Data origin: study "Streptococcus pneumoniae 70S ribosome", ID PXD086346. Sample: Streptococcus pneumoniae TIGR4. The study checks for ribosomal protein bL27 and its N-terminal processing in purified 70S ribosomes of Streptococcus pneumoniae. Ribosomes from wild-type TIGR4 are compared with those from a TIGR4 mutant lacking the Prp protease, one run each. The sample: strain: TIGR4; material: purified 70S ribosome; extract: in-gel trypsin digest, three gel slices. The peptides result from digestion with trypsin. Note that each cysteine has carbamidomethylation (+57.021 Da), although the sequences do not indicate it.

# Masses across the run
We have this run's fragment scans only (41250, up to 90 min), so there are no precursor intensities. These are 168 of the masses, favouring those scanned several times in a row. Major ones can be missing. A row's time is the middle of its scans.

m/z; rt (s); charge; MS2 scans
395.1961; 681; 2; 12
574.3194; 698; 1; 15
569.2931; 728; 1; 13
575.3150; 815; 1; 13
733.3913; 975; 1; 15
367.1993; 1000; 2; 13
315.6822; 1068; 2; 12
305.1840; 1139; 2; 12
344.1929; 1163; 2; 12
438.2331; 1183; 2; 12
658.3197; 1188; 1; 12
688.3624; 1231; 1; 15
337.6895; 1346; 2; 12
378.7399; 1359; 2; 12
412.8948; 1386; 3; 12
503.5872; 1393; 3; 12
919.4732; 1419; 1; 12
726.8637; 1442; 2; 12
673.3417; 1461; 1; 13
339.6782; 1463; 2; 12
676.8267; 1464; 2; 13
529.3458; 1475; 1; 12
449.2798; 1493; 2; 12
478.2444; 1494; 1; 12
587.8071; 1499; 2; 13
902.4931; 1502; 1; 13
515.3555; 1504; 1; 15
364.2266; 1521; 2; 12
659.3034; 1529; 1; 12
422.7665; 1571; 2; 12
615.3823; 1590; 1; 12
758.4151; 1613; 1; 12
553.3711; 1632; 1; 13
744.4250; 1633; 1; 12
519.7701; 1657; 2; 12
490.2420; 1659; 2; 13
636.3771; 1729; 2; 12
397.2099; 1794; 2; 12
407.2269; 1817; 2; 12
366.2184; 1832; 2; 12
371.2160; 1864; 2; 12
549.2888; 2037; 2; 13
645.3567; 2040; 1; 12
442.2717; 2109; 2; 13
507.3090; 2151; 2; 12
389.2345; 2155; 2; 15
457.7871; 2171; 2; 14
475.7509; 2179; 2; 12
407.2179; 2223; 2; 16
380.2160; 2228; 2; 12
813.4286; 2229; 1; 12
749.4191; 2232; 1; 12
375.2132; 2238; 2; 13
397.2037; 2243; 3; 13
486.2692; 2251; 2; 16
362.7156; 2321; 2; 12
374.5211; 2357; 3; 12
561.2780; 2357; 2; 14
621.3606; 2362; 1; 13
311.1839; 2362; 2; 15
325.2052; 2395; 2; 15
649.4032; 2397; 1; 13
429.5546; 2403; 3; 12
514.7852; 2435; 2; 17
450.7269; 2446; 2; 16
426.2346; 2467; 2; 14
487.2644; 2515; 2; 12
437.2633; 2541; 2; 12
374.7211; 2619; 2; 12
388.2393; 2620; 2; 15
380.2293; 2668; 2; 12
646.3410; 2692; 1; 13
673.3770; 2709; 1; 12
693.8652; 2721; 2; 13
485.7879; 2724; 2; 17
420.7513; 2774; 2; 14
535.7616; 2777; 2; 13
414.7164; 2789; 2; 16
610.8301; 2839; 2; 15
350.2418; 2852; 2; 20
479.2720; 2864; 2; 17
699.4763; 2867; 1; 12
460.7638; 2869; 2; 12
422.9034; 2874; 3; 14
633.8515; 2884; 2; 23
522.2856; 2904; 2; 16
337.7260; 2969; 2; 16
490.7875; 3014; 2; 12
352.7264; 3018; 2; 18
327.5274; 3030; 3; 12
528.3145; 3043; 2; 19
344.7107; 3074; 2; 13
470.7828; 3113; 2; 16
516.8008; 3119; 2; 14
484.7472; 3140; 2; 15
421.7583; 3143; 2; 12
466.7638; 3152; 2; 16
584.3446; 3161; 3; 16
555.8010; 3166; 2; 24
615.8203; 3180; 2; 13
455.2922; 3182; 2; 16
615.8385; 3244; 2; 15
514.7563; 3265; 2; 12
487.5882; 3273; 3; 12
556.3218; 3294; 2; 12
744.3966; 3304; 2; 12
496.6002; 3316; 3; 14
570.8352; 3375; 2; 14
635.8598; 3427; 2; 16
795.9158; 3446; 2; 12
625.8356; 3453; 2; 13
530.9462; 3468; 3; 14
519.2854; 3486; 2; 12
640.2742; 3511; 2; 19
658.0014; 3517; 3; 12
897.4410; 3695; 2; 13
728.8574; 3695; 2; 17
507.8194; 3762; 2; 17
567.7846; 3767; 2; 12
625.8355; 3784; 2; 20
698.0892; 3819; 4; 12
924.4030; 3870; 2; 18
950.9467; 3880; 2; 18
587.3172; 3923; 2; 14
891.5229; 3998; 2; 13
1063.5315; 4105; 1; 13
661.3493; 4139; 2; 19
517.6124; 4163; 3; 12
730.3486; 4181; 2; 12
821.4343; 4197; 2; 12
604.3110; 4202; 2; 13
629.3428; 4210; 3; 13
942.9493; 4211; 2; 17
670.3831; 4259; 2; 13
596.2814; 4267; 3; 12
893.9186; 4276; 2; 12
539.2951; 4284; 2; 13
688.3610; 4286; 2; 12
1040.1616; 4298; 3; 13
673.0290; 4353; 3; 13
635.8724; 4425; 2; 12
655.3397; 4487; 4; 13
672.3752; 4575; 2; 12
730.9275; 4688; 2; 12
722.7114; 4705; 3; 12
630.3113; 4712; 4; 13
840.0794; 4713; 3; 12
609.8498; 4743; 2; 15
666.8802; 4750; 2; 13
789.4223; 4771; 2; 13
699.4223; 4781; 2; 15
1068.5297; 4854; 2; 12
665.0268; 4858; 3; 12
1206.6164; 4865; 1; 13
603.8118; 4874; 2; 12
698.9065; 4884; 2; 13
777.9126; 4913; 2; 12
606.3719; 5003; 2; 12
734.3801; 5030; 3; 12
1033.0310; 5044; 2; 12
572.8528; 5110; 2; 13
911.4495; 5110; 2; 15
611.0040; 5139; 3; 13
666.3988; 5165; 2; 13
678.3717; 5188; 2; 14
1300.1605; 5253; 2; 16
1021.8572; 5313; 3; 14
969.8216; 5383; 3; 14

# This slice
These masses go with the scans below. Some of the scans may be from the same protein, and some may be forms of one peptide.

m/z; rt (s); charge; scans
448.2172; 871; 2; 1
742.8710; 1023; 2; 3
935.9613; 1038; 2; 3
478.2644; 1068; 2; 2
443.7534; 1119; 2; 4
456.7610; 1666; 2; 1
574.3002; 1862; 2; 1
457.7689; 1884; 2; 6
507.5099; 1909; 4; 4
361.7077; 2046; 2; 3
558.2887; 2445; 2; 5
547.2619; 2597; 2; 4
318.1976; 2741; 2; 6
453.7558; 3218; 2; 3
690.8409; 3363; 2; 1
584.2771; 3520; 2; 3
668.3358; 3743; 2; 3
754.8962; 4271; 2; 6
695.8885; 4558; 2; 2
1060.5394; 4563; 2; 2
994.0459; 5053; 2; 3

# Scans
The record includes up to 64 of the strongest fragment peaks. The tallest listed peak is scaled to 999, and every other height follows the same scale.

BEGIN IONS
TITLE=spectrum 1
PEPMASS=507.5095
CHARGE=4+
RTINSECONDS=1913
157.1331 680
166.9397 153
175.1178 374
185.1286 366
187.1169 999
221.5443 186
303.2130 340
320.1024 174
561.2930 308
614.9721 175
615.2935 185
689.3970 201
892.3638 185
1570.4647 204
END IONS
Peptide candidates:
- ALEERPAQEEGQKEEKR [90%]
Ions assigned: 157.1331 [a2]; 175.1178 [y1]; 185.1286 [b2]; 303.2130 [y2]; 561.2930 [y4]; 614.9721 [y15^3]; 689.3970 [y5]

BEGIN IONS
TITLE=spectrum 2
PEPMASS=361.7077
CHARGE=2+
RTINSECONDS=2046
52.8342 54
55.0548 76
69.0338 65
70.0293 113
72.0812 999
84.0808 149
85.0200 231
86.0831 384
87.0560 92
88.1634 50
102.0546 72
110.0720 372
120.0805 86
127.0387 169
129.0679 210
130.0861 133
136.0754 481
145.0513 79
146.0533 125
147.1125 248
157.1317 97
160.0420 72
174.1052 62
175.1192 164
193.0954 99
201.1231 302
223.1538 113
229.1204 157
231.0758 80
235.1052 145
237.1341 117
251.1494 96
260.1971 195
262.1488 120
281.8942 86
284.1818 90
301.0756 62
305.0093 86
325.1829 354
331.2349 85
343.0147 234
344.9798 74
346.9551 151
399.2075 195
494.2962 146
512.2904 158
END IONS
Peptide candidates: no reliable match

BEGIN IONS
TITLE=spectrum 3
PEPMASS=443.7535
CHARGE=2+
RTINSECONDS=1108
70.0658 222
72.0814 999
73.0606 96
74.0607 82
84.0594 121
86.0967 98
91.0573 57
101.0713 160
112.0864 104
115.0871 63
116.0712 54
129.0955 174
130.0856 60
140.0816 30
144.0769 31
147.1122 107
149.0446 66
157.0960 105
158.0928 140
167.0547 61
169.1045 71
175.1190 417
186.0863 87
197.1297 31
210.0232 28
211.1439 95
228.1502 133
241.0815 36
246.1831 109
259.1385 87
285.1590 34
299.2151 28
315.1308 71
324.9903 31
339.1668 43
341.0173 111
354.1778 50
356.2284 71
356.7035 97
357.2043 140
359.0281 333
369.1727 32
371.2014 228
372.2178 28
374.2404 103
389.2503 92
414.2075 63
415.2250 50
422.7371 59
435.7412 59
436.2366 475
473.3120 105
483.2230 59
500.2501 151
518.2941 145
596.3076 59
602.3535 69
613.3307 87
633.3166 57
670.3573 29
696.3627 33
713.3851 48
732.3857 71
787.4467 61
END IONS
Peptide candidates:
- VGQEVQVK [99%]
Ions assigned: 72.0814 [imm V]; 101.0713 [imm Q]; 130.0856 [y1-17]; 147.1122 [y1]; 157.0960 [b2]; 246.1831 [y2]; 285.1590 [b3]; 315.1308 [int(GQE)]; 356.2284 [y3-18]; 356.7035 [y6-18^2]; 374.2404 [y3]; 473.3120 [y4]; 602.3535 [y5]; 713.3851 [y6-17]
Probable second peptide in the scan: RVDELTR (2+), giving 175.1190 [y1]; 389.2503 [y3]; 500.2501 [b4]; 518.2941 [y4]; 613.3307 [b5]

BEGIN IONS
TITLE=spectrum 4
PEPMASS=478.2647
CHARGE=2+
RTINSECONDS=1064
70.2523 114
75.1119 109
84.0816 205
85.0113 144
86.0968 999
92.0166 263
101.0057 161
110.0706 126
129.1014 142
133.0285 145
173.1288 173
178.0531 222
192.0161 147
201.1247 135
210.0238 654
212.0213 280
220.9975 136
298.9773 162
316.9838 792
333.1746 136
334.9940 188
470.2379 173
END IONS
Peptide candidates:
- ISSVVHADK [90%]
Ions assigned: 84.0816 [imm K-17]; 86.0968 [imm L/I]; 110.0706 [imm H]; 129.1014 [y1-18]; 173.1288 [a2]; 201.1247 [b2]; 333.1746 [y3]; 470.2379 [y4]

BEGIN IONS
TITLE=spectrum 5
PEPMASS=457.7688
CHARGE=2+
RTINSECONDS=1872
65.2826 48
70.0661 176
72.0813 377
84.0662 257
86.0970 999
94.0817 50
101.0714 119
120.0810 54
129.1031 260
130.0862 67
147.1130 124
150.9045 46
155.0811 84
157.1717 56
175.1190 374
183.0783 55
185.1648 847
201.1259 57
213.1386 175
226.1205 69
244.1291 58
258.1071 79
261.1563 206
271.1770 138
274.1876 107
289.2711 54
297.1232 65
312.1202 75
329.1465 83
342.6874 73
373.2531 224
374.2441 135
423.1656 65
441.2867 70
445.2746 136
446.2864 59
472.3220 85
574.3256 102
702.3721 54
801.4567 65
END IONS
Peptide candidates:
- LVQEALNK [99%]
Ions assigned: 72.0813 [imm V]; 86.0970 [imm L/I]; 101.0714 [imm Q]; 129.1031 [y1-18]; 130.0862 [y1-17]; 147.1130 [y1]; 185.1648 [a2]; 244.1291 [y2-17]; 258.1071 [int(QE)]; 261.1563 [y2]; 329.1465 [int(QEA)]; 342.6874 [y6-18^2]; 374.2441 [y3]; 445.2746 [y4]; 574.3256 [y5]; 702.3721 [y6]; 801.4567 [y7]

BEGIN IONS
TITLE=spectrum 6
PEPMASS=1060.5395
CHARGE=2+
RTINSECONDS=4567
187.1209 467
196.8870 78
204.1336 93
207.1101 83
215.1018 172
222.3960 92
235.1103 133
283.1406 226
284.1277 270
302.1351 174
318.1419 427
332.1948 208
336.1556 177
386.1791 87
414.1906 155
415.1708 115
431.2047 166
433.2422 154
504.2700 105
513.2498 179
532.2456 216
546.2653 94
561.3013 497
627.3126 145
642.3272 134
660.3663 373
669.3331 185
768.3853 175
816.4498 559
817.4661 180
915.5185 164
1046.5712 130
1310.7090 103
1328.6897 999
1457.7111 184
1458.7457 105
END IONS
Peptide candidates:
- DVSFTIEPGQMVGVVGATGAGK [99%]
Ions assigned: 204.1336 [y2]; 215.1018 [b2]; 283.1406 [int(PGQ)]; 284.1277 [b3-18]; 302.1351 [b3]; 318.1419 [int(SFT-18)]; 332.1948 [y4]; 336.1556 [int(SFT)]; 433.2422 [y5]; 504.2700 [y6]; 513.2498 [int(PGQMV)]; 532.2456 [b5-18]; 561.3013 [y7]; 660.3663 [y8]; 816.4498 [y10]; 915.5185 [y11]; 1046.5712 [y12]; 1310.7090 [y15-18]; 1328.6897 [y15]

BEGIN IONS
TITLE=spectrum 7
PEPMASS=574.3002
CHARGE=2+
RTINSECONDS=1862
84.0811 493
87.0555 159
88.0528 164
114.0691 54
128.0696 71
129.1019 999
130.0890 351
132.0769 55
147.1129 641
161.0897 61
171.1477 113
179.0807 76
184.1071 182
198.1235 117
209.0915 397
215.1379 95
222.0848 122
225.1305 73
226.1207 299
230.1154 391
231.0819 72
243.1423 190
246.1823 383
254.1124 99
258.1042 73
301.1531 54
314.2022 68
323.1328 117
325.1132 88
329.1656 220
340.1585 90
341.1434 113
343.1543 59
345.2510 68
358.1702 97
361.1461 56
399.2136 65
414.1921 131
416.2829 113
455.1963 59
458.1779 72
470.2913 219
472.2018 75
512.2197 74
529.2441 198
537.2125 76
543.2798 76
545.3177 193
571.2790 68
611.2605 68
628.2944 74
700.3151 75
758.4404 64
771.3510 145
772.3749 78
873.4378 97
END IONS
Peptide candidates: no reliable match

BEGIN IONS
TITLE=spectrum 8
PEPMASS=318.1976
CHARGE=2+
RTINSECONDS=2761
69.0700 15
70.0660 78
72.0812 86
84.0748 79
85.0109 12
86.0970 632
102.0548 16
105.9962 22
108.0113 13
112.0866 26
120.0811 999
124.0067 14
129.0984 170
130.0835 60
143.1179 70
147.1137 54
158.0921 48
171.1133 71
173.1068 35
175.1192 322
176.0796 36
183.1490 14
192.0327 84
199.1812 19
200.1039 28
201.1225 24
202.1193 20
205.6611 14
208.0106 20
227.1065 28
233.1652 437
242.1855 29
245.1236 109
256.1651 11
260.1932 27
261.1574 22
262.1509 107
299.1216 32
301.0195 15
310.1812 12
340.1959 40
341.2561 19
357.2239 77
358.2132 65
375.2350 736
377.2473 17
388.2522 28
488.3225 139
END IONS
Peptide candidates: not identified

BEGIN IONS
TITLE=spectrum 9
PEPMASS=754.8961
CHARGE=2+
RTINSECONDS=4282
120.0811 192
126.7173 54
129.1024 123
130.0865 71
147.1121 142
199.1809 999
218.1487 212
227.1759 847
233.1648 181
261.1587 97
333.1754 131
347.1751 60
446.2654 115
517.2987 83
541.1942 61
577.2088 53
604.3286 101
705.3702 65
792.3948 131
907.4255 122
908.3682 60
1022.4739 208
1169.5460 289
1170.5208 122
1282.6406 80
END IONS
Peptide candidates:
- ILIFDDSTSALDAK [99%]
Ions assigned: 120.0811 [imm F]; 129.1024 [y1-18]; 130.0865 [y1-17]; 147.1121 [y1]; 199.1809 [a2]; 218.1487 [y2]; 227.1759 [b2]; 233.1648 [int(IF-28)]; 261.1587 [int(IF)]; 333.1754 [y3]; 446.2654 [y4]; 517.2987 [y5]; 604.3286 [y6]; 705.3702 [y7]; 792.3948 [y8]; 907.4255 [y9]; 1022.4739 [y10]; 1169.5460 [y11]; 1282.6406 [y12]

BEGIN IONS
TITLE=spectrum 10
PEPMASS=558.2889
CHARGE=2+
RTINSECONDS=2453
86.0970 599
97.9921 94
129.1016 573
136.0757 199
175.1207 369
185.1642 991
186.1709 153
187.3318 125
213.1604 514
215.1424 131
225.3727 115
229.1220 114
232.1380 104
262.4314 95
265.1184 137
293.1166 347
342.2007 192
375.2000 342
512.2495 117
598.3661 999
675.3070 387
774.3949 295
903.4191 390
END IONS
Peptide candidates:
- VLEVNADAER [99%]
Ions assigned: 86.0970 [imm L/I]; 175.1207 [y1]; 185.1642 [a2]; 213.1604 [b2]; 342.2007 [b3]; 375.2000 [y3]; 675.3070 [y6]; 903.4191 [y8]

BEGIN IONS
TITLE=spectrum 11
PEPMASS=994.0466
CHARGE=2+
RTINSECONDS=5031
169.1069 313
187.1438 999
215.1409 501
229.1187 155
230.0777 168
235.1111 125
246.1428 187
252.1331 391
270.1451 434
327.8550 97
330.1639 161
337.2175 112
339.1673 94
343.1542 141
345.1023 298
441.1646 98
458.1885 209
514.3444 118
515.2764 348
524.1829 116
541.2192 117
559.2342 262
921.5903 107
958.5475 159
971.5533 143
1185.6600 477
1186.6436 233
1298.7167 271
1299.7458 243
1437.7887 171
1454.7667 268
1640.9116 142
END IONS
Peptide candidates: not identified

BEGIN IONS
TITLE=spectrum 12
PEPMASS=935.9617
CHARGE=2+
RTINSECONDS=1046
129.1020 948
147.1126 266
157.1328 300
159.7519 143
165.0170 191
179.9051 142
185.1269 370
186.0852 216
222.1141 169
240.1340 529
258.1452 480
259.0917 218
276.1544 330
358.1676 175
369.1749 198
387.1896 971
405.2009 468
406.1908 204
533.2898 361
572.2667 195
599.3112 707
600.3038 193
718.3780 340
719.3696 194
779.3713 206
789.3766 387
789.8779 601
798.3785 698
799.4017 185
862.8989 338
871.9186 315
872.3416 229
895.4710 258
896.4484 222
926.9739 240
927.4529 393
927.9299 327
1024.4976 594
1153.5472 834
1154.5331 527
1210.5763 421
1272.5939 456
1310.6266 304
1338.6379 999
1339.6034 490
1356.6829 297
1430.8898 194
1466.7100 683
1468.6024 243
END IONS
Against scan 1, this peptide measures about 156.10 Da lighter. Shared peaks include that scan's b2. Shifted by that mass: scan 1's y2 to 147.1126 (y1 here), y4 to 405.2009 (y3 here), y5 to 533.2898 (y4 here).
Peptide candidates:
- ALEERPAQEEGQKEEK [99%]
Ions assigned: 129.1020 [y1-18]; 147.1126 [y1]; 157.1328 [a2]; 185.1269 [b2]; 186.0852 [int(GQ)]; 258.1452 [y2-18]; 259.0917 [int(EE)]; 276.1544 [y2]; 387.1896 [y3-18]; 405.2009 [y3]; 533.2898 [y4]; 599.3112 [b5]; 718.3780 [y6]; 779.3713 [y13^2]; 789.3766 [b14-18^2]; 789.8779 [b14-17^2]; 798.3785 [b14^2]; 862.8989 [b15^2]; 895.4710 [b8]; 926.9739 [p-18^2]; 927.4529 [p-17^2]; 1024.4976 [b9]; 1153.5472 [b10]; 1210.5763 [b11]; 1272.5939 [y11]; 1310.6266 [a12]; 1338.6379 [b12]; 1466.7100 [b13]

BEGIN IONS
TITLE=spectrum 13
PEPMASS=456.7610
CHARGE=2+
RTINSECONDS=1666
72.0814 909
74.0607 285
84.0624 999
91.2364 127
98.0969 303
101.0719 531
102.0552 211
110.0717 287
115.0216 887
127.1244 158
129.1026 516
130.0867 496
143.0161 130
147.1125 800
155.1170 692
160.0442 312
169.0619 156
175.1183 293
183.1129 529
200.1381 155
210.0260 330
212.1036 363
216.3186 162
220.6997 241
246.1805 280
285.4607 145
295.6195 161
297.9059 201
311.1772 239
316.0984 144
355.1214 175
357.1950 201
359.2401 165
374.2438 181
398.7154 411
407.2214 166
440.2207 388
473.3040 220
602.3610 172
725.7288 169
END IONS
Compared with scan 3, this peptide measures about 26.02 Da heavier. Shared peaks include that scan's y1, y2, y3, y4 and y5. Shifted by that mass: that scan's b2 to 183.1129, b3 to 311.1772.
Peptide candidates:
- [Delta:H(2)C(2)]-VGQEVQVK [90%]
Ions assigned: 72.0814 [imm V]; 98.0969 [a1]; 101.0719 [imm Q]; 102.0552 [imm E]; 129.1026 [y1-18]; 130.0867 [y1-17]; 147.1125 [y1]; 155.1170 [a2]; 183.1129 [b2]; 246.1805 [y2]; 311.1772 [b3]; 357.1950 [y6-17^2]; 374.2438 [y3]; 440.2207 [b4]; 473.3040 [y4]; 602.3610 [y5]

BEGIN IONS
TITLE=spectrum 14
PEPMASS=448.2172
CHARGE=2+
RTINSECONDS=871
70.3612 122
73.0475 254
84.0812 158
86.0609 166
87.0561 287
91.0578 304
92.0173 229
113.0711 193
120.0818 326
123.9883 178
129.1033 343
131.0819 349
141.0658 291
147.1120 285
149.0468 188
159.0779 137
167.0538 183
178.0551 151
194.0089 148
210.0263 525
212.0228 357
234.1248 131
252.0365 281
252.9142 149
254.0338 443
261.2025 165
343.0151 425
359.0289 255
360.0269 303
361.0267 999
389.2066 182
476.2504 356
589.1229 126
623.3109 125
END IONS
Peptide candidates:
- GTNFSGGQK [99%]
Ions assigned: 84.0812 [imm K-17]; 87.0561 [imm N]; 120.0818 [imm F]; 129.1033 [y1-18]; 131.0819 [a2]; 141.0658 [b2-18]; 147.1120 [y1]; 159.0779 [b2]; 389.2066 [y4]; 476.2504 [y5]; 623.3109 [y6]

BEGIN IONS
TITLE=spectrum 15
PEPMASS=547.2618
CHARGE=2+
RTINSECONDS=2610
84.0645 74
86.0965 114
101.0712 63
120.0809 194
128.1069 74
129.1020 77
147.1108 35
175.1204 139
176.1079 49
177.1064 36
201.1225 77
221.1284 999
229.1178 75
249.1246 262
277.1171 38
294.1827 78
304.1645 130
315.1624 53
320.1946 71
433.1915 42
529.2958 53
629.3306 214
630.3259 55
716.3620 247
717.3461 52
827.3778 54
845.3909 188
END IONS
Peptide candidates:
- TFESPVEER [99%]
Ions assigned: 120.0809 [imm F]; 175.1204 [y1]; 201.1225 [int(VE-28)]; 221.1284 [a2]; 229.1178 [int(VE)]; 249.1246 [b2]; 304.1645 [y2]; 629.3306 [y5]; 716.3620 [y6]

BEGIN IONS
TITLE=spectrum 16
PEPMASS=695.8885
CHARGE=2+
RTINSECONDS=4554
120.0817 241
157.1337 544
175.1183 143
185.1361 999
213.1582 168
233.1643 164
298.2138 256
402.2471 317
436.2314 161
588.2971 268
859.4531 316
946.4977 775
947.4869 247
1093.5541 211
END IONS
Peptide candidates:
- AILFSGTIADNLR [90%]
Ions assigned: 120.0817 [imm F]; 157.1337 [a2]; 175.1183 [y1]; 298.2138 [b3]; 402.2471 [y3]; 859.4531 [y8]; 946.4977 [y9]; 1093.5541 [y10]

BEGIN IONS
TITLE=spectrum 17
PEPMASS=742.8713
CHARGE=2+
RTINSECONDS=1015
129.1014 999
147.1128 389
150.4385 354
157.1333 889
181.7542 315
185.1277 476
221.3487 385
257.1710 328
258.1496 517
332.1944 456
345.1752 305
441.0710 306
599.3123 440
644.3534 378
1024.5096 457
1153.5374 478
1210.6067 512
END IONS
Relative to scan 12, this peptide measures about 386.18 Da lighter. Shared peaks include scan 12's b2, b5, b9, b10 and y1. Moved by the same mass: scan 12's y6 to 332.1944 (y3 here).
Peptide candidates:
- ALEERPAQEEGQK [90%]
Ions assigned: 129.1014 [y1-18]; 147.1128 [y1]; 157.1333 [a2]; 185.1277 [b2]; 258.1496 [y2-17]; 332.1944 [y3]; 599.3123 [b5]; 1024.5096 [b9]; 1153.5374 [b10]

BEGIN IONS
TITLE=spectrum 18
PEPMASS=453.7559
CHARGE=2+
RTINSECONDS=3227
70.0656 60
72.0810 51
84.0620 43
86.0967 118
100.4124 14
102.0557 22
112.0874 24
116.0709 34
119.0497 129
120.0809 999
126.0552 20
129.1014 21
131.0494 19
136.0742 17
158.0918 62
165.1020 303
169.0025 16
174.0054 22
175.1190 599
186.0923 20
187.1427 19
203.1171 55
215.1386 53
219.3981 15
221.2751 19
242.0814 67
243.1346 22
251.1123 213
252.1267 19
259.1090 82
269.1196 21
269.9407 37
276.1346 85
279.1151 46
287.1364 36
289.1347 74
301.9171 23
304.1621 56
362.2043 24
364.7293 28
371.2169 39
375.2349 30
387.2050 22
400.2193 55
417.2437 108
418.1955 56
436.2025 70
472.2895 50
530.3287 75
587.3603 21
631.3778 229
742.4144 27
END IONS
Peptide candidates:
- FQTLLER [99%]
Ions assigned: 86.0967 [imm L/I]; 102.0557 [imm E]; 112.0874 [imm R-17]; 120.0809 [imm F]; 158.0918 [y1-17]; 175.1190 [y1]; 187.1427 [int(TL-28)]; 215.1386 [int(TL)]; 243.1346 [int(LE)]; 259.1090 [b2-17]; 276.1346 [b2]; 287.1364 [y2-17]; 304.1621 [y2]; 371.2169 [y6-18^2]; 400.2193 [y3-17]; 417.2437 [y3]; 530.3287 [y4]; 631.3778 [y5]; 742.4144 [y6-17]

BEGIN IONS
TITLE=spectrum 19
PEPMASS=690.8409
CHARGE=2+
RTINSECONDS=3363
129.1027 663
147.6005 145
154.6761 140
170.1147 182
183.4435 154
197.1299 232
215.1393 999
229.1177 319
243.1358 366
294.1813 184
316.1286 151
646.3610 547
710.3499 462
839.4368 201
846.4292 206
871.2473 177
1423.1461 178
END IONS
Peptide candidates:
- EILDAEPAM[Oxidation]TFK [90%]
Ions assigned: 129.1027 [y1-18]; 215.1393 [a2]; 243.1358 [b2]; 294.1813 [y2]; 710.3499 [y6]

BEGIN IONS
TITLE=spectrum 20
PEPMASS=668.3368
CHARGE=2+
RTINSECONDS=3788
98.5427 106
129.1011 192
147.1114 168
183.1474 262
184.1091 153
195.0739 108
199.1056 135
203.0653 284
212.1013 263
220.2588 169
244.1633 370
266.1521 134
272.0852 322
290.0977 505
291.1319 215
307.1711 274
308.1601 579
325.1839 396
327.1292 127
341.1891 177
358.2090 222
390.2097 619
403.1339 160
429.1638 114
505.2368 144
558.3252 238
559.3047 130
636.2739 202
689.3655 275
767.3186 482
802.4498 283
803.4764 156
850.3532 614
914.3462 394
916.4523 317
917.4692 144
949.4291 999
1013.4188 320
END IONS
Peptide candidates:
- SDSMILMTVNPK [99%]
Ions assigned: 129.1011 [y1-18]; 147.1114 [y1]; 203.0653 [b2]; 244.1633 [y2]; 272.0852 [b3-18]; 290.0977 [b3]; 358.2090 [y3]; 403.1339 [b4-18]; 558.3252 [y5]; 689.3655 [y6]; 802.4498 [y7]
Probable second peptide in the scan: NPIVM[Oxidation]MMDSGAR (2+), giving 212.1013 [b2]; 325.1839 [b3]; 390.2097 [y4]; 505.2368 [y5]; 636.2739 [y6]; 767.3186 [y7]; 914.3462 [y8]; 1013.4188 [y9]

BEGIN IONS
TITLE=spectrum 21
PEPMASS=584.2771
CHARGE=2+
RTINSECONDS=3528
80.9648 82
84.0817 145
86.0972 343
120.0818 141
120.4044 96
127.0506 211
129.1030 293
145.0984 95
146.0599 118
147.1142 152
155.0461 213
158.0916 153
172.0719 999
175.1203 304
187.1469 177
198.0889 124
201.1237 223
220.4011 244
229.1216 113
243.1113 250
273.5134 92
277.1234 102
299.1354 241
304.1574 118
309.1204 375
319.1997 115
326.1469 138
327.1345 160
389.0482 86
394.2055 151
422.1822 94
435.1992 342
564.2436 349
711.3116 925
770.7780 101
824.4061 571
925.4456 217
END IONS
Peptide candidates:
- GNATLFEMER [99%]
Ions assigned: 86.0972 [imm L/I]; 120.0818 [imm F]; 155.0461 [b2-17]; 158.0916 [y1-17]; 172.0719 [b2]; 175.1203 [y1]; 243.1113 [b3]; 304.1574 [y2]; 326.1469 [b4-18]; 327.1345 [b4-17]; 435.1992 [y3]; 564.2436 [y4]; 711.3116 [y5]; 824.4061 [y6]; 925.4456 [y7]

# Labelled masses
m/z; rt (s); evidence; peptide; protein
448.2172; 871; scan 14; GTNFSGGQK; ABC transporter, ATP-binding/permease protein (A0A0H2USC5)
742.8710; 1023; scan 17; ALEERPAQEEGQK; rpsA
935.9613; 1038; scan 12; ALEERPAQEEGQKEEK; rpsA
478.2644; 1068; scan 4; ISSVVHADK; ABC transporter, ATP-binding/permease protein (A0A0H2USC5)
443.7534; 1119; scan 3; VGQEVQVK; rpsA
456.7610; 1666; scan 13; [Delta:H(2)C(2)]-VGQEVQVK; rpsA
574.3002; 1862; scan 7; unlabelled; -
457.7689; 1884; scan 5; LVQEALNK; ABC transporter, ATP-binding/permease protein (A0A0H2USC5)
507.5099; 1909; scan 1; ALEERPAQEEGQKEEKR; rpsA
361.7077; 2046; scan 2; unlabelled; -
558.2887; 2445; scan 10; VLEVNADAER; rpsA
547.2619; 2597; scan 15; TFESPVEER; ABC transporter, ATP-binding/permease protein (A0A0H2USC5)
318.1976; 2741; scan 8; unlabelled; -
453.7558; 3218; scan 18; FQTLLER; ABC transporter, ATP-binding/permease protein (A0A0H2USC5)
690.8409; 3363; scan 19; EILDAEPAM[Oxidation]TFK; ABC transporter, ATP-binding/permease protein (A0A0H2USC5)
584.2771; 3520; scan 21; GNATLFEMER; ABC transporter, ATP-binding/permease protein (A0A0H2USC5)
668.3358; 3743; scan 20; SDSMILMTVNPK; Transcriptional regulator (A0A0H2US14)
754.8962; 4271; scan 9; ILIFDDSTSALDAK; ABC transporter, ATP-binding/permease protein (A0A0H2USC5)
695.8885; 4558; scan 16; AILFSGTIADNLR; ABC transporter, ATP-binding/permease protein (A0A0H2USC5)
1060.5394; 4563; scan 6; DVSFTIEPGQMVGVVGATGAGK; ABC transporter, ATP-binding/permease protein (A0A0H2USC5)
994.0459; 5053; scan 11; unlabelled; -

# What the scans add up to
- Scans 1, 3, 10, 12, 13 and 17: 5 peptides of Small ribosomal subunit protein bS1 (rpsA, Q8CWR9). These scans cover residues 325-342 and 349-365 of its 400 residues.
- Scans 4, 5, 6, 9, 14, 15, 16, 18, 19 and 21: 10 peptides of ABC transporter, ATP-binding/permease protein (SP_2075, A0A0H2USC5). These scans cover residues 181-187, 305-316, 346-367, 411-423, 427-436, 453-470, 485-498, 502-509 and 523-531 of its 564 residues.